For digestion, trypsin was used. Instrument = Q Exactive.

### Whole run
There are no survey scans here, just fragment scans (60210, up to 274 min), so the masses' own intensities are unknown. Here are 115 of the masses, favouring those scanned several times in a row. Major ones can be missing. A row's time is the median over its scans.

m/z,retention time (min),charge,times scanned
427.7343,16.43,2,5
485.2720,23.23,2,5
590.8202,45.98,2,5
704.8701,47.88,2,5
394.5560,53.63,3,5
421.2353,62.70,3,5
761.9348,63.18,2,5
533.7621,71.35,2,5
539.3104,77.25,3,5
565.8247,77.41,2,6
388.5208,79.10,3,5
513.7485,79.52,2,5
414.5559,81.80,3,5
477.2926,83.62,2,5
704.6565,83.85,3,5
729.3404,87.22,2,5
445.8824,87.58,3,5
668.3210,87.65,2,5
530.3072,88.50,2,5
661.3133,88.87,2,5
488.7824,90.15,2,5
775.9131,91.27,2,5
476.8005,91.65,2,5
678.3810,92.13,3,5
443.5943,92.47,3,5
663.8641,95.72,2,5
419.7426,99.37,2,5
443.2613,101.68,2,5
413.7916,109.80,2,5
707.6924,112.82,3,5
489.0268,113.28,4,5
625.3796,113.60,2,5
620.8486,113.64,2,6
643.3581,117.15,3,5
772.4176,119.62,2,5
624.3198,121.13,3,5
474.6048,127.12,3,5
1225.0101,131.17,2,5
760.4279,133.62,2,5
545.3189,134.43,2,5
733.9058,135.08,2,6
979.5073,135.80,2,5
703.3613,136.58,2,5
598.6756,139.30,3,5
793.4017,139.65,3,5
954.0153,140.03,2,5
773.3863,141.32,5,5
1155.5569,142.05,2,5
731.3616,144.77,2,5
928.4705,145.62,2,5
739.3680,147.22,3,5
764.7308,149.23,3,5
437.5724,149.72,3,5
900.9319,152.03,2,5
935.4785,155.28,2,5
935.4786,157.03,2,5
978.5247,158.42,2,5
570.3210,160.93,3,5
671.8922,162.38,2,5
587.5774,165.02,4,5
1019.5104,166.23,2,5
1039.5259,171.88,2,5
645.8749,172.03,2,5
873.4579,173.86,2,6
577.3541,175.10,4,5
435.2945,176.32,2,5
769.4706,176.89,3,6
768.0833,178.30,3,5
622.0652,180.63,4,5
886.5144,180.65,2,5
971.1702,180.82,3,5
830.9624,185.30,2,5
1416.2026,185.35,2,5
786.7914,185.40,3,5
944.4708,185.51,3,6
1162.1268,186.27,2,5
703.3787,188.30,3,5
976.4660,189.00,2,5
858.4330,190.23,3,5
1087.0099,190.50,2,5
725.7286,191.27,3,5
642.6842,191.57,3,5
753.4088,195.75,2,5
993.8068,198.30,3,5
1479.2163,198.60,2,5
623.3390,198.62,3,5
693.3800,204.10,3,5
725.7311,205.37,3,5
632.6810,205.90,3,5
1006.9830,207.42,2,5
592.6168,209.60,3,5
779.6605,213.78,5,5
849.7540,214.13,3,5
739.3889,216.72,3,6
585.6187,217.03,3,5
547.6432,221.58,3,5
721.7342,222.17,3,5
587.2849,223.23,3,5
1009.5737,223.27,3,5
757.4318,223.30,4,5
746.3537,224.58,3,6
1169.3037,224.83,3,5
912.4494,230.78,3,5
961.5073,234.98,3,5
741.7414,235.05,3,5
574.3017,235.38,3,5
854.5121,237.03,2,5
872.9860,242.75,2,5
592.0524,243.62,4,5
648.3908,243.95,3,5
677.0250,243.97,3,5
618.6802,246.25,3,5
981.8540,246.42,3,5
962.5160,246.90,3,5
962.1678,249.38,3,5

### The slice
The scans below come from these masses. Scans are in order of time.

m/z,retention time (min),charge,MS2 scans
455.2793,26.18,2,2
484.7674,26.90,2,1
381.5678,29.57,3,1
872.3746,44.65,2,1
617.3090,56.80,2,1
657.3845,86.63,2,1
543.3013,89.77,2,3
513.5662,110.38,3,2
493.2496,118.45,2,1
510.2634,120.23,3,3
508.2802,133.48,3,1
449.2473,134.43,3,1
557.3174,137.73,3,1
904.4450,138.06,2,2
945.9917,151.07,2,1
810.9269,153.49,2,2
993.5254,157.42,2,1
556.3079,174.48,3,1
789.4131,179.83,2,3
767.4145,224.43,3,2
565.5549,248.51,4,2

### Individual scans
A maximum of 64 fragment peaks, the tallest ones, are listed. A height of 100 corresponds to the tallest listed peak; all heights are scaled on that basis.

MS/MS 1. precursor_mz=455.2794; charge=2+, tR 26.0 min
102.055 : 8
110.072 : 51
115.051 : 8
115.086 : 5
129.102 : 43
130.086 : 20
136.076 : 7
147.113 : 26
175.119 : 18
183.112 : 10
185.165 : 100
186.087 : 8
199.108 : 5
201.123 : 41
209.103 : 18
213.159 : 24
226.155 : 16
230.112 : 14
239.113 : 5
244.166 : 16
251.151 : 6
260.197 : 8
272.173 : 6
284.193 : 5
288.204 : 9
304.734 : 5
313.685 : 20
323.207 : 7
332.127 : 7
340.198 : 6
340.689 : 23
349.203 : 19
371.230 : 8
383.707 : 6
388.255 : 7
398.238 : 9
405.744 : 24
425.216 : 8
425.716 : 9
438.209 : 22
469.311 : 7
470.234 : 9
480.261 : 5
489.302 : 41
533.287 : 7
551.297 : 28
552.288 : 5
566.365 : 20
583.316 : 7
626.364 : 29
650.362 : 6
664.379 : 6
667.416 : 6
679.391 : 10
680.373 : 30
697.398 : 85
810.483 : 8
Identified fragments:
y1 147.113
y2 260.197
y3 388.255
y4 489.302
y5 626.364
y5 2+ 313.685
y6 697.398
y6 2+ 349.203
b2 213.159
b3 284.193
b6 650.362
y1-H2O 129.102
y1-NH3 130.086
y3-NH3 371.230
y6-H2O 679.391
y6-NH3 680.373
y6-H2O 2+ 340.198
y6-NH3 2+ 340.689
a2 185.165
internal AH 209.103
internal TQ 230.112
internal HT 239.113
internal AHTQ 438.209
imm(H) 110.072
Rank 1: IVAHTQLK
Probability correct: 0.90
Close rivals: none

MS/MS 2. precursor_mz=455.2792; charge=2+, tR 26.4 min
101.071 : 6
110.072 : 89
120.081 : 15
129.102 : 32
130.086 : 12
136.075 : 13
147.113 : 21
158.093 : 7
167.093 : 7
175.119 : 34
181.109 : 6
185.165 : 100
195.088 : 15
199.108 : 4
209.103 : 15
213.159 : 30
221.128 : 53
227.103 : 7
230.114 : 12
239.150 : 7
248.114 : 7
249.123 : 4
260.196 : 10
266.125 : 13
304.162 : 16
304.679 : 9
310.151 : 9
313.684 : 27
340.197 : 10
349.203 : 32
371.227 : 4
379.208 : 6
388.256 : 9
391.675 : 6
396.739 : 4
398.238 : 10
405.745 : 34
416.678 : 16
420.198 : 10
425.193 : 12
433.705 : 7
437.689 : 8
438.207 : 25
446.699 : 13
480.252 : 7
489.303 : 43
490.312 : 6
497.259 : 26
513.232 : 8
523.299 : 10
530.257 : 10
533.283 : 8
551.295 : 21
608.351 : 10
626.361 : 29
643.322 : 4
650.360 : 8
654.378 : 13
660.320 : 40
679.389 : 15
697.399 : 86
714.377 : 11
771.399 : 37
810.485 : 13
Same precursor as scan 1 and at about the same time. Recurring here: scan 1's y1, y2, y3, y4, y5, y5 2+, y6 and y6 2+.
Identified fragments:
y1 147.113
y2 260.196
y3 388.256
y4 489.303
y5 626.361
y5 2+ 313.684
y6 697.399
y6 2+ 349.203
b2 213.159
b6 650.360
y1-H2O 129.102
y1-NH3 130.086
y3-NH3 371.227
y5-H2O 608.351
y5-H2O 2+ 304.679
y6-H2O 679.389
y6-H2O 2+ 340.197
a2 185.165
internal AH-CO 181.109
internal AH 209.103
internal TQ 230.114
internal AHT 310.151
internal AHTQ 438.207
imm(Q) 101.071
imm(H) 110.072
Rank 1: IVAHTQLK
Probability correct: 0.90
Close rivals: VIAHTQLK, 0.05

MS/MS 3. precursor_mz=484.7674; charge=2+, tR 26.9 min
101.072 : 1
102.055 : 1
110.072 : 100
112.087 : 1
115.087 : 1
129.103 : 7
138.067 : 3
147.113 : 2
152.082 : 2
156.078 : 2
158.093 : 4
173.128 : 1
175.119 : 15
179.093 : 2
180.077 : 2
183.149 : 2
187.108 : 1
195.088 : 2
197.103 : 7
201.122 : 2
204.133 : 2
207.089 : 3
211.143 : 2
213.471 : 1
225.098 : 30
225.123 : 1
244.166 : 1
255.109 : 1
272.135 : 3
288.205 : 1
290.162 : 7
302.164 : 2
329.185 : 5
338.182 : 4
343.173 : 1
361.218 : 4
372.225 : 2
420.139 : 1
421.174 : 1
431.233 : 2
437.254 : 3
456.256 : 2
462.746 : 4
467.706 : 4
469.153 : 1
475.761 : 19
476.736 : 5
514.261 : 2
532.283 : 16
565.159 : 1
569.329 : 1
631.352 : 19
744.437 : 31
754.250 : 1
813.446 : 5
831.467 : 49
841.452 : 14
Identified fragments:
y1 175.119
y4 431.233
y5 532.283
y6 631.352
y7 744.437
y8 831.467
b2 225.098
b3 338.182
b4 437.254
y1-NH3 158.093
y2-NH3 272.135
y3-NH3 343.173
b2-H2O 207.089
a2 197.103
precursor-H2O 2+ 475.761
internal SL-CO 173.128
internal SL 201.122
imm(H) 110.072
imm(R-NH3) 112.087
Rank 1: HSLVTAANR
Probability correct: 0.99
Close rivals: none

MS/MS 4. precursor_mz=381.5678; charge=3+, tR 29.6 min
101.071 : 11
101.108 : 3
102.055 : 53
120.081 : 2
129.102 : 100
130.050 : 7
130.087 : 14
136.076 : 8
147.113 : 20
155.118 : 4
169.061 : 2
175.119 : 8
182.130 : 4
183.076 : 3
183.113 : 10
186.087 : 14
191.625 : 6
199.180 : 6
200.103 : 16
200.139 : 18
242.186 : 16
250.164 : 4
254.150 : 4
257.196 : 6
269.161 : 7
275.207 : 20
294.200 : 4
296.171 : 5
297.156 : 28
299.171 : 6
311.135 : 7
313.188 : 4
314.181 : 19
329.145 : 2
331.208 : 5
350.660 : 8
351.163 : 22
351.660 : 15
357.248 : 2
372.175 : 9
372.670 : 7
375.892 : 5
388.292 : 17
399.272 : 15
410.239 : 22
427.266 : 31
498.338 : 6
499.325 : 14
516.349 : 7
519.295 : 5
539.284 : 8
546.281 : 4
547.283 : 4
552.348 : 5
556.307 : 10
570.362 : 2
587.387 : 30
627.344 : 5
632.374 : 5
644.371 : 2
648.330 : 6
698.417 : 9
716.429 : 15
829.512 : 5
Identified fragments:
y1 147.113
y2 275.207
y3 388.292
y4 516.349
y5 587.387
y5 2+ 294.200
y6 716.429
y7 829.512
b2 200.139
b3 314.181
b4 427.266
b5 556.307
b6 627.344
y1-H2O 129.102
y1-NH3 130.087
y2-H2O 257.196
y4-H2O 498.338
y4-NH3 499.325
y4-NH3 2+ 250.164
y5-NH3 570.362
y6-H2O 698.417
b2-H2O 182.130
b2-NH3 183.113
b3-H2O 296.171
b3-NH3 297.156
b4-NH3 410.239
b5-NH3 539.284
a1 101.108
a4 399.272
precursor-NH3 3+ 375.892
internal AN 186.087
internal AQ 200.103
internal LK 242.186
internal ANI 299.171
internal EAQ-H2O 311.135
internal AQL 313.188
internal EAQ 329.145
imm(Q) 101.071
imm(E) 102.055
Rank 1: KANIEAQLKK
Probability correct: 0.99
Close rivals: none

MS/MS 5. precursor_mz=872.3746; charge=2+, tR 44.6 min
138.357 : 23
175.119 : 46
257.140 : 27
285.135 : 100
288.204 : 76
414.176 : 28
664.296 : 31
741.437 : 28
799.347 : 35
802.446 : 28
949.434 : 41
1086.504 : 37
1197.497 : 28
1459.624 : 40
Identified fragments:
y1 175.119
y5 664.296
y8 949.434
y9 1086.504
y12 1459.624
b2 285.135
b3 414.176
a2 257.140
Rank 1: FHEDEHGEVISEC[+57.0215]R
Probability correct: 0.90
Close rivals: none

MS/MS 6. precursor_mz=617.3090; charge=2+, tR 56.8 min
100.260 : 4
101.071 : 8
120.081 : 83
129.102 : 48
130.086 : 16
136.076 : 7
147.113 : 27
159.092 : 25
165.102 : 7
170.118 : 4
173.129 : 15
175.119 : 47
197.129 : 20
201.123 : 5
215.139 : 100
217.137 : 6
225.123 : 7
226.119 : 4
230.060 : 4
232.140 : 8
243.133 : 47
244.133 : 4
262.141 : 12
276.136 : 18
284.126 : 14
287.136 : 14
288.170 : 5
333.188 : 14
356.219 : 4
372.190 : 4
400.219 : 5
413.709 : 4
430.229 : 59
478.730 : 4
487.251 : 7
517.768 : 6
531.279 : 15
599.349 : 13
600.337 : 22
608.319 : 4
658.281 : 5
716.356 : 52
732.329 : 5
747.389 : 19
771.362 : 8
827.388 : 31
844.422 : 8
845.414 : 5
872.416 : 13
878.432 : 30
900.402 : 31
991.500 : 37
Identified fragments:
y1 147.113
y2 262.141
y4 430.229
y5 531.279
y7 716.356
y8 844.422
y9 991.500
b2 243.133
y1-H2O 129.102
y1-NH3 130.086
y2-H2O 244.133
y8-NH3 827.388
y8-H2O 2+ 413.709
b2-H2O 225.123
b3-H2O 372.190
a2 215.139
internal FQ 276.136
internal PAD 284.126
internal GQT 287.136
imm(Q) 101.071
imm(F) 120.081
Rank 1: EIFQGQTPADK
Probability correct: 0.99
Close rivals: none

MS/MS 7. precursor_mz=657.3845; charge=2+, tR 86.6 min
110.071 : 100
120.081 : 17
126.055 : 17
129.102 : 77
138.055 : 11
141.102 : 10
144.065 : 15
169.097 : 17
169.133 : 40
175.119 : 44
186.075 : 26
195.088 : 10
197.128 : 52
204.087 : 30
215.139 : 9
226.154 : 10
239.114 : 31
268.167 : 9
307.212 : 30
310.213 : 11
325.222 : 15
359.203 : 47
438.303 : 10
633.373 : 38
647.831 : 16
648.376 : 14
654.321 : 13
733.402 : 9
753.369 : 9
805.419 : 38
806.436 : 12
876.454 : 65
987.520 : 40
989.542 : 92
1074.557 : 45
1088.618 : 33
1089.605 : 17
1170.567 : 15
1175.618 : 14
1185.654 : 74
Identified fragments:
y1 175.119
y5 633.373
y7 805.419
y8 876.454
y9 989.542
y10 1088.618
y11 1185.654
b2 226.154
b3 325.222
b4 438.303
b3-H2O 307.212
precursor-H2O 2+ 648.376
internal PVI 310.213
Rank 1: KPVIAGDTLIMR
Probability correct: 0.99
Close rivals: none

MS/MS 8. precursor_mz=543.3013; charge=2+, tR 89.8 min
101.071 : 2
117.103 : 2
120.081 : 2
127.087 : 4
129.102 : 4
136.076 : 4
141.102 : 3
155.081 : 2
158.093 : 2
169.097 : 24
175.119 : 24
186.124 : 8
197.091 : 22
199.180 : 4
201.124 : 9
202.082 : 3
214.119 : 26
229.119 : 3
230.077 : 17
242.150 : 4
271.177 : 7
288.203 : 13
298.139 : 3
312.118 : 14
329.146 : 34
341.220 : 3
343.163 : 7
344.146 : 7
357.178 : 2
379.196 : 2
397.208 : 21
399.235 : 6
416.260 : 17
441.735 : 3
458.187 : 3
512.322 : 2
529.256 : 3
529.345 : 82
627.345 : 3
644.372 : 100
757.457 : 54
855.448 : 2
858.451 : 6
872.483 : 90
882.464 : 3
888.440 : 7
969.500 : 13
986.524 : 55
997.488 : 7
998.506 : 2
Identified fragments:
y1 175.119
y2 288.203
y3 416.260
y5 644.372
y6 757.457
y7 872.483
y8 986.524
b2 214.119
b3 329.146
y1-NH3 158.093
y2-NH3 271.177
y3-NH3 399.235
y5-NH3 627.345
y8-NH3 969.500
b2-NH3 197.091
b3-NH3 312.118
a2 186.124
internal DL-CO 201.124
internal ND-CO 202.082
internal DL 229.119
internal ND 230.077
internal QL 242.150
internal VQL 341.220
internal NDL 343.163
internal EVQ 357.178
imm(Q) 101.071
Rank 1: VNDLEVQLR
Probability correct: 0.99
Close rivals: none

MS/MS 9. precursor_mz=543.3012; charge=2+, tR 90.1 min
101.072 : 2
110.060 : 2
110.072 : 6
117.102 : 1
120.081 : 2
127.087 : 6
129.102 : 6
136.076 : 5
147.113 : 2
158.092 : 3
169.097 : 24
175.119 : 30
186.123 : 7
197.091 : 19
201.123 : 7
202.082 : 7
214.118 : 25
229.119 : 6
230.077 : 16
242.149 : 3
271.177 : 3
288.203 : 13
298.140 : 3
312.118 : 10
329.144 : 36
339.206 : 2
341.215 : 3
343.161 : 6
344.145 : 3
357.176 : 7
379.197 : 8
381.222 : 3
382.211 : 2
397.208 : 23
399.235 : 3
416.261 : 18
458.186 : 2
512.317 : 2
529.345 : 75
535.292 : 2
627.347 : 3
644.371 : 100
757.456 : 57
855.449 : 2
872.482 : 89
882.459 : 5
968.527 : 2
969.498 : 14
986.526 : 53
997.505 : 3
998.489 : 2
The same precursor as scan 8 and at about the same time. The peaks in common include scan 8's b3, y1, y2, y3, y5, y6, y7 and y8.
Identified fragments:
y1 175.119
y2 288.203
y3 416.261
y5 644.371
y6 757.456
y7 872.482
y8 986.526
b2 214.118
b3 329.144
y1-NH3 158.092
y2-NH3 271.177
y3-NH3 399.235
y5-NH3 627.347
y7-NH3 855.449
y8-NH3 969.498
b2-NH3 197.091
b3-NH3 312.118
a2 186.123
internal DL-CO 201.123
internal ND-CO 202.082
internal DL 229.119
internal ND 230.077
internal QL 242.149
internal VQL 341.215
internal NDL 343.161
internal EVQ 357.176
imm(Q) 101.072
Rank 1: VNDLEVQLR
Probability correct: 0.99
Close rivals: none

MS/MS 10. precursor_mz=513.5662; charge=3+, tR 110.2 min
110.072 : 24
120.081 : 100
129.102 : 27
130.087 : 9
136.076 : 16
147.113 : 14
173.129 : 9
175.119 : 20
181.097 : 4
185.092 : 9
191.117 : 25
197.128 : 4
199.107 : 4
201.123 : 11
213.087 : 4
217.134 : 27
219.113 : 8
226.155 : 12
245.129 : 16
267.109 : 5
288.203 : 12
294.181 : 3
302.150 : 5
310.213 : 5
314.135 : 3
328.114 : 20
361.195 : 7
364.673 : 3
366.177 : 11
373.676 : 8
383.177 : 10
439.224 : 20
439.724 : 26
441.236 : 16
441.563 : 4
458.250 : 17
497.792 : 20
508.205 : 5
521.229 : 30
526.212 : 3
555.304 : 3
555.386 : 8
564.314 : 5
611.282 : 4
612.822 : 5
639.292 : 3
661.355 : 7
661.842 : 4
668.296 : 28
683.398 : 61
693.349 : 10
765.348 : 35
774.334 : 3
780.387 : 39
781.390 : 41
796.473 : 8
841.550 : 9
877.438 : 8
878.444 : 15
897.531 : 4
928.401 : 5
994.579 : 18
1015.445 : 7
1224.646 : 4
Identified fragments:
y1 175.119
y2 361.195
y3 521.229
y4 668.296
y5 765.348
y5 2+ 383.177
y6 928.401
y7 1015.445
b6 611.282
b7 774.334
imm(H) 110.072
imm(F) 120.081
imm(Y) 136.076
Rank 1: GSIEHSYPFC[+57.0215]WR
Probability correct: 0.99
Close rivals: none

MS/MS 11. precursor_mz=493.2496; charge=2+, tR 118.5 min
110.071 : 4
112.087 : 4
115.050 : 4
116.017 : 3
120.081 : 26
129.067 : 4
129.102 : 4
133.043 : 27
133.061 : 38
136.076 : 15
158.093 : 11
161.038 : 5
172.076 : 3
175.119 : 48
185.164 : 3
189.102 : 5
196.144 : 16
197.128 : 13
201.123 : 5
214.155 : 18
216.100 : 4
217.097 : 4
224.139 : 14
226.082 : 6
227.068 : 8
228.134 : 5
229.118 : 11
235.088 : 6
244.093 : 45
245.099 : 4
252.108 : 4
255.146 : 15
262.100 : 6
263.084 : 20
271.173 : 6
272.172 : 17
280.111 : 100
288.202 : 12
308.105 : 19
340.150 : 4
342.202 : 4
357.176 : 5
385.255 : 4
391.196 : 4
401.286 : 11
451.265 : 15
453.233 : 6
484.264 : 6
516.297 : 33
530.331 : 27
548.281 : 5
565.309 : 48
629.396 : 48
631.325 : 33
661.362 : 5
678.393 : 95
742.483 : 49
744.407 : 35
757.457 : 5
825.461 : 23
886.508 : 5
Identified fragments:
y1 175.119
y2 288.202
y3 451.265
y4 565.309
y5 678.393
y6 825.461
b2 308.105
y1-NH3 158.093
y2-NH3 271.173
y4-NH3 548.281
y5-NH3 661.362
a1 133.043
a2 280.111
internal LN 228.134
internal LNY 391.196
imm(R-NH3) 112.087
imm(F) 120.081
imm(Y) 136.076
Rank 1: C[+57.0215]FLNYLR
Probability correct: 0.99
Close rivals: none

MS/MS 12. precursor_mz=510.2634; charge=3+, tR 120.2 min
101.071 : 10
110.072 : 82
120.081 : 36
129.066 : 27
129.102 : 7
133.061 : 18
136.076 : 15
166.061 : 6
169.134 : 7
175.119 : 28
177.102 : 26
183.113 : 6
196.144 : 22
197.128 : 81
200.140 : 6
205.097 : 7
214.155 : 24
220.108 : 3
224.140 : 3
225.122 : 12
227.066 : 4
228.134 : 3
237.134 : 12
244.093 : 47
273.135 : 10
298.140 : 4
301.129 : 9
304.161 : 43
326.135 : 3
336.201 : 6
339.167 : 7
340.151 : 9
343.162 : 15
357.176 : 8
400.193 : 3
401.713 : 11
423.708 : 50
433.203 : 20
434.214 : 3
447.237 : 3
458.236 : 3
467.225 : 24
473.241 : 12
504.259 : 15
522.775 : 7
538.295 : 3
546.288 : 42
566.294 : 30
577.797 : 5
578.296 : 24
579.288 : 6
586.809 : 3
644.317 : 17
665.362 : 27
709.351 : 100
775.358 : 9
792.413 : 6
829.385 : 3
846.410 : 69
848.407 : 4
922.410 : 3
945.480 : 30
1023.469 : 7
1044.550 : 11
Identified fragments:
y1 175.119
y2 304.161
y3 433.203
y4 546.288
y5 709.351
y6 846.410
y6 2+ 423.708
y7 945.480
y7 2+ 473.241
y8 1044.550
y8 2+ 522.775
y9 2+ 586.809
y10 2+ 644.317
b3 357.176
y6-NH3 829.385
y9-H2O 2+ 577.797
y9-NH3 2+ 578.296
b2-H2O 224.140
b2-NH3 225.122
b3-H2O 339.167
b3-NH3 340.151
b4-H2O 467.225
b5-H2O 566.294
b6-H2O 665.362
b7-H2O 2+ 401.713
a1 101.071
a2 214.155
precursor-H2O 3+ 504.259
internal QV-CO 200.140
internal QV 228.134
internal VH 237.134
internal DQ 244.093
internal HY-CO 273.135
internal HY 301.129
internal VVH 336.201
internal DQV 343.162
imm(H) 110.072
imm(Y) 136.076
Rank 1: QIDQVVHYLEER
Probability correct: 0.99
Close rivals: none

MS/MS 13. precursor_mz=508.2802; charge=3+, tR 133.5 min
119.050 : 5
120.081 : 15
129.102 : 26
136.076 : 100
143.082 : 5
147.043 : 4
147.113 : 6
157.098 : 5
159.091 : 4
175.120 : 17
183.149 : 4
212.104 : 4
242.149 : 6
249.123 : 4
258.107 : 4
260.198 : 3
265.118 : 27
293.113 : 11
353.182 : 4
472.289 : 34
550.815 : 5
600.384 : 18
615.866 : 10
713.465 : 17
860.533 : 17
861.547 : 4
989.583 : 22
Identified fragments:
y1 175.120
y4 472.289
y5 600.384
y6 713.465
y7 860.533
y8 989.583
y10 2+ 615.866
b2 293.113
y9-NH3 2+ 550.815
a2 265.118
internal LQ 242.149
internal QE 258.107
imm(F) 120.081
imm(Y) 136.076
Rank 1: YELQEFLKPSLR
Probability correct: 0.99
Close rivals: none

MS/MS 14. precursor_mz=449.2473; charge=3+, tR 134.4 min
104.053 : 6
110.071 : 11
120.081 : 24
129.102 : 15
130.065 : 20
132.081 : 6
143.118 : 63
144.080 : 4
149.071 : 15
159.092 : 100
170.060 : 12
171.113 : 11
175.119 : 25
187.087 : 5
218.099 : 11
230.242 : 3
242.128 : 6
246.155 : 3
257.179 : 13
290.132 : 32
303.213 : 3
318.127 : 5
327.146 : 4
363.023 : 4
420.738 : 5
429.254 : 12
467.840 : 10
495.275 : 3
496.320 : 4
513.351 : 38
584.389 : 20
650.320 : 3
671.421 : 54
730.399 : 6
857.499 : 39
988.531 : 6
Identified fragments:
y1 175.119
y2 303.213
y4 513.351
y4 2+ 257.179
y5 584.389
y6 671.421
y7 857.499
y7 2+ 429.254
y8 988.531
b2 171.113
y4-NH3 496.320
y7-NH3 2+ 420.738
a2 143.118
internal WM-CO 290.132
internal WM 318.127
imm(M) 104.053
imm(W) 159.092
Rank 1: GLWMWSAPIKR picked at isotope +1
Probability correct: 0.50
Close rivals: GLWMWSAPLKR picked at isotope +1, 0.50

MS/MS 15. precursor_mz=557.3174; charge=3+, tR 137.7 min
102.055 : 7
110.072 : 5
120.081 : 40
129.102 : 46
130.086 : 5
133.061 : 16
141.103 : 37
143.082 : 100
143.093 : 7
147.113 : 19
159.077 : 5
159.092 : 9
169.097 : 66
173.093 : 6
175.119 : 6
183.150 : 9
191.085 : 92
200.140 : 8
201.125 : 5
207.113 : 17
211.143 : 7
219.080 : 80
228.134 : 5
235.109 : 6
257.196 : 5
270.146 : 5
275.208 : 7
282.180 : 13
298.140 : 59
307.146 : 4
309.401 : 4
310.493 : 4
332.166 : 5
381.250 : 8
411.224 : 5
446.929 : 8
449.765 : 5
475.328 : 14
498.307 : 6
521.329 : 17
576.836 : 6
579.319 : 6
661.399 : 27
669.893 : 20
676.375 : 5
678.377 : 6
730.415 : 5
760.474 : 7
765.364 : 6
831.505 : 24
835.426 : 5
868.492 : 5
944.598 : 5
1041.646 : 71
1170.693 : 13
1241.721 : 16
Identified fragments:
y1 147.113
y2 275.208
y4 475.328
y5 661.399
y6 760.474
y7 831.505
y8 944.598
y9 1041.646
y9 2+ 521.329
y10 1170.693
y11 1241.721
y12 2+ 669.893
y12 3+ 446.929
b2 219.080
b3 332.166
y1-H2O 129.102
y1-NH3 130.086
y2-H2O 257.196
y10-H2O 2+ 576.836
a2 191.085
internal PA-CO 141.103
internal PA 169.097
internal LP-CO 183.150
internal TV 201.125
internal LP 211.143
internal LPA 282.180
internal PAE 298.140
internal PIAV 381.250
internal LPAE 411.224
internal PAEPIA 579.319
imm(E) 102.055
imm(W) 159.092
Rank 1: SMLPAEPIAVWTVKK
Probability correct: 0.99
Close rivals: none

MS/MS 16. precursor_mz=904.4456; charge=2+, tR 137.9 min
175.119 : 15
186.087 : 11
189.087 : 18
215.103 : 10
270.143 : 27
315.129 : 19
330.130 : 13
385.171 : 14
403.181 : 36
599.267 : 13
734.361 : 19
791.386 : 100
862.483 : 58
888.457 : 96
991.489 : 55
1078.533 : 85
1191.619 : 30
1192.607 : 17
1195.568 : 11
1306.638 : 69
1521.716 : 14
Identified fragments:
y1 175.119
y7 734.361
y8 791.386
y10 991.489
y11 1078.533
y12 1191.619
y13 1306.638
b2 189.087
b4 403.181
b3-H2O 270.143
b4-H2O 385.171
b6-H2O 599.267
internal VD 215.103
internal DVD 330.130
Rank 1: STVDVDLSSLGGGMNISR
Probability correct: 0.99
Close rivals: none

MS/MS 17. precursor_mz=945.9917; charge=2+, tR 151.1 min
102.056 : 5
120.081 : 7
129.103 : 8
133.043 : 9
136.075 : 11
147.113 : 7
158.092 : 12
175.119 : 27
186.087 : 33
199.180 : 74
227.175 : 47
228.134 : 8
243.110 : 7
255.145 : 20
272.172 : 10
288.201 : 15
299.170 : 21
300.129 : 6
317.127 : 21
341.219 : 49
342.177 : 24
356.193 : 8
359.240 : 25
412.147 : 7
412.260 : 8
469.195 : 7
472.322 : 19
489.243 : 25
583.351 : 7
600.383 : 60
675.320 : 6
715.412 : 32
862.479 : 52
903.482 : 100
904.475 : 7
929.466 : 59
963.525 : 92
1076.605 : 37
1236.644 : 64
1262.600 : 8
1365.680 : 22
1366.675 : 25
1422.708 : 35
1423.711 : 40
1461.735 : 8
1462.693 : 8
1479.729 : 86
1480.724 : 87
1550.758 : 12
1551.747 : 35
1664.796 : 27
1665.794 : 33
Identified fragments:
y1 175.119
y2 288.201
y3 359.240
y4 472.322
y5 600.383
y6 715.412
y7 862.479
y8 963.525
y9 1076.605
y10 1236.644
y11 1365.680
y12 1422.708
y13 1479.729
y14 1550.758
y15 1664.796
b2 227.175
b3 341.219
b4 412.260
y1-NH3 158.092
y5-NH3 583.351
y13-H2O 1461.735
y13-NH3 1462.693
a2 199.180
internal NA 186.087
internal IN 228.134
internal NAG 243.110
internal INA 299.170
internal NAGG 300.129
internal INAG 356.193
imm(E) 102.056
imm(F) 120.081
imm(C(cam)) 133.043
y11 isotope 1366.675
y12 isotope 1423.711
y13 isotope 1480.724
y15 isotope 1665.794
Rank 1: IINAGGEC[+57.0215]LTFDQLALR
Probability correct: 0.99
Close rivals: none

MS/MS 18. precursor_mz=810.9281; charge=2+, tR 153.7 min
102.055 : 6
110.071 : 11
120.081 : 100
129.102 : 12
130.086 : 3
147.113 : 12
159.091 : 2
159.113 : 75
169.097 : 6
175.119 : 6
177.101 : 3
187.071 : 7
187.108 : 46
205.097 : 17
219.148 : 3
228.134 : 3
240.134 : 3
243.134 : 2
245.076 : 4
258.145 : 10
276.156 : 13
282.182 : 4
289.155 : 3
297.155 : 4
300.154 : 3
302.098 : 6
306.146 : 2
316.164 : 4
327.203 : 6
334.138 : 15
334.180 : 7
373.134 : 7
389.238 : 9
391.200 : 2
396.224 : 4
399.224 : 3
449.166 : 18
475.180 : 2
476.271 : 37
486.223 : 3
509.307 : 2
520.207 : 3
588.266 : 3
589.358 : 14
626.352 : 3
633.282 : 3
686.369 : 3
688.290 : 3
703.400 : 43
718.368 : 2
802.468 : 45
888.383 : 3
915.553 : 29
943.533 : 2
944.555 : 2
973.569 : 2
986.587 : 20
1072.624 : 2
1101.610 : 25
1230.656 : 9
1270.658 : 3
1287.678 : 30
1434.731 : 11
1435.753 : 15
Identified fragments:
y1 147.113
y2 276.156
y3 389.238
y4 476.271
y5 589.358
y6 703.400
y7 802.468
y8 915.553
y9 986.587
y10 1101.610
y11 1230.656
y12 1287.678
y13 1434.731
b2 187.108
b3 334.180
b4 391.200
y1-H2O 129.102
y1-NH3 130.086
y2-H2O 258.145
y6-NH3 686.369
y12-NH3 1270.658
b2-H2O 169.097
b3-H2O 316.164
b7-H2O 688.290
a2 159.113
internal FG-CO 177.101
internal GE 187.071
internal FG 205.097
internal NI 228.134
internal IE 243.134
internal ED 245.076
internal DAL 300.154
internal GED 302.098
internal LVN 327.203
internal FGE 334.138
internal GEDA 373.134
internal DALV 399.224
internal FGED 449.166
imm(E) 102.055
imm(F) 120.081
Rank 1: SVFGEDALVNISIEK
Probability correct: 0.85
Close rivals: SVFGEDALVNLSIEK, 0.15

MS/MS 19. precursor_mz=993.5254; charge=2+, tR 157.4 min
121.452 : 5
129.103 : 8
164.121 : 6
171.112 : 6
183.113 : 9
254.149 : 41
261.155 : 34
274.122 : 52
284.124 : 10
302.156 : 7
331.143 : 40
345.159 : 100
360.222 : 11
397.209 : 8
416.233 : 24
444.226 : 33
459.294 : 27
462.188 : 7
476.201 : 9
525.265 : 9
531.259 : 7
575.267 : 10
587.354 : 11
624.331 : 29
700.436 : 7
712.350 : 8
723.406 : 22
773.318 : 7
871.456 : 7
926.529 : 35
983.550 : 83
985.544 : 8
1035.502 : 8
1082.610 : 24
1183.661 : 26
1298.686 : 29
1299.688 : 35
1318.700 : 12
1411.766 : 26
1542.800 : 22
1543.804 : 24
Identified fragments:
y2 261.155
y3 360.222
y4 459.294
y5 587.354
y6 700.436
y8 926.529
y9 983.550
y10 1082.610
y11 1183.661
y12 1298.686
y13 1411.766
y14 1542.800
b2 274.122
b3 345.159
b4 444.226
b5 575.267
y1-H2O 129.103
a4 416.233
internal AV 171.112
internal VGP 254.149
internal GPE 284.124
internal C[+57.0215]AV 331.143
internal GPEL 397.209
y12 isotope 1299.688
y14 isotope 1543.804
Rank 1: LC[+57.0215]AVMLDTVGPELQVVNK
Probability correct: 0.99
Close rivals: none

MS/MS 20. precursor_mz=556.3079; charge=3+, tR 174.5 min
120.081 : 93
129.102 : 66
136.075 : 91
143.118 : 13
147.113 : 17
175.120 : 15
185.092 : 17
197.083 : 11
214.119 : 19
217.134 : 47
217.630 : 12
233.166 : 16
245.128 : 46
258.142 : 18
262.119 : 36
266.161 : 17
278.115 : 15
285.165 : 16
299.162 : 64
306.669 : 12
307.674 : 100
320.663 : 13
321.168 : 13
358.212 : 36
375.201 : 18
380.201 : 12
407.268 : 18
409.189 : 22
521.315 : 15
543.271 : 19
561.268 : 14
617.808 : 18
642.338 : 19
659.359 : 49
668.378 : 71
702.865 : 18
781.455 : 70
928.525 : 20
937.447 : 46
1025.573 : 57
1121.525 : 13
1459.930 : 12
Identified fragments:
y1 147.113
y3 407.268
y4 521.315
y5 668.378
y6 781.455
y7 928.525
y8 1025.573
b2 266.161
b3 380.201
b4 543.271
b5 642.338
y1-H2O 129.102
internal PFL 358.212
internal LFN 375.201
internal FNF 409.189
imm(F) 120.081
imm(Y) 136.075
Rank 1: KHNYVPFLFNFLK
Probability correct: 0.99
Close rivals: none

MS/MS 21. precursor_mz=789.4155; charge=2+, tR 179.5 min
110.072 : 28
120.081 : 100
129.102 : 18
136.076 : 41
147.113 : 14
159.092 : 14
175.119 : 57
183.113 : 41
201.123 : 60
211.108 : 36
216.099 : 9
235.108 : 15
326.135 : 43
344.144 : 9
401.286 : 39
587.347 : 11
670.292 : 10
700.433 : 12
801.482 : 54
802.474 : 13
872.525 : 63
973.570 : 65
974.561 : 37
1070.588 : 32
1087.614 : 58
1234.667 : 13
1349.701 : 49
Identified fragments:
y1 175.119
y3 401.286
y5 587.347
y6 700.433
y7 801.482
y8 872.525
y9 973.570
y10 1087.614
y11 1234.667
y12 1349.701
b3 344.144
y10-NH3 1070.588
b2-H2O 211.108
b3-H2O 326.135
a2 201.123
internal NT 216.099
imm(F) 120.081
Rank 1: EVDFNTATLADILR
Probability correct: 0.99
Close rivals: none

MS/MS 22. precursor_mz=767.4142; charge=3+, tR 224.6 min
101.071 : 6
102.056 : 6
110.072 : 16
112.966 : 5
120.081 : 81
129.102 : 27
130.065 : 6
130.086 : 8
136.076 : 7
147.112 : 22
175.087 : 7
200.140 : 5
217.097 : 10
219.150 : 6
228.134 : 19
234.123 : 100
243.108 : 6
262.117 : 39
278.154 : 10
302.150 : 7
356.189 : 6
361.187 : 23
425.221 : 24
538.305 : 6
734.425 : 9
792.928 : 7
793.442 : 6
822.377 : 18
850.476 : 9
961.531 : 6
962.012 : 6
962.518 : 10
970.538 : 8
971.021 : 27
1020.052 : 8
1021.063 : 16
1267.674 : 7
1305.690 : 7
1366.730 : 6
Identified fragments:
y1 147.112
y2 278.154
y3 425.221
y4 538.305
y6 734.425
y10 1267.674
y11 1366.730
y13 2+ 792.928
y16 2+ 970.538
y17 2+ 1020.052
b2 262.117
b3 361.187
y1-H2O 129.102
y1-NH3 130.086
y16-H2O 2+ 961.531
y16-NH3 2+ 962.012
a2 234.123
internal VQ-CO 200.140
internal VQ 228.134
internal QN 243.108
internal QNL 356.189
imm(Q) 101.071
imm(F) 120.081
imm(Y) 136.076
y16-NH3 2+ isotope 962.518
Rank 1: NFVQNLAFVVYRDPVIFMK
Probability correct: 0.99
Close rivals: none

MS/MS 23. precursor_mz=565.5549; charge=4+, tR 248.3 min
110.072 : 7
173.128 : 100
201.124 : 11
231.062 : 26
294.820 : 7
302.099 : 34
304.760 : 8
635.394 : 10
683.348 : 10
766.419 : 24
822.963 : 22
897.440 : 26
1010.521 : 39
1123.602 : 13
Identified fragments:
y5 683.348
y7 897.440
y8 1010.521
y9 1123.602
y13 2+ 766.419
y14 2+ 822.963
b2 201.124
a2 173.128
internal DD 231.062
internal DDA 302.099
imm(H) 110.072
Rank 1: SLDDAILGITHIIVDEIHER
Probability correct: 0.90
Close rivals: none

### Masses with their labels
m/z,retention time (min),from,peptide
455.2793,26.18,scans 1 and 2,IVAHTQLK
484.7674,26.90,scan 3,HSLVTAANR
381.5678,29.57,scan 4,KANIEAQLKK
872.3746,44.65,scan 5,FHEDEHGEVISEC[+57.0215]R
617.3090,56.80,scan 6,EIFQGQTPADK
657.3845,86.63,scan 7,KPVIAGDTLIMR
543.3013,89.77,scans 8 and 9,VNDLEVQLR
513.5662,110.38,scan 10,GSIEHSYPFC[+57.0215]WR
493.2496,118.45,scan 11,C[+57.0215]FLNYLR
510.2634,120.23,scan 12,QIDQVVHYLEER
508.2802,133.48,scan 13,YELQEFLKPSLR
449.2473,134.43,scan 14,GLWMWSAPIKR picked at isotope +1 (I or L uncertain)
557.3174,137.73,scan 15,SMLPAEPIAVWTVKK
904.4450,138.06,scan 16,STVDVDLSSLGGGMNISR
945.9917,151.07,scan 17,IINAGGEC[+57.0215]LTFDQLALR
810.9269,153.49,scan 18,SVFGEDALVNISIEK
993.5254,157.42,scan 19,LC[+57.0215]AVMLDTVGPELQVVNK
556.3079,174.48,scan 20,KHNYVPFLFNFLK
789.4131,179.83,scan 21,EVDFNTATLADILR
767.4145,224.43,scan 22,NFVQNLAFVVYRDPVIFMK
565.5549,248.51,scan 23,SLDDAILGITHIIVDEIHER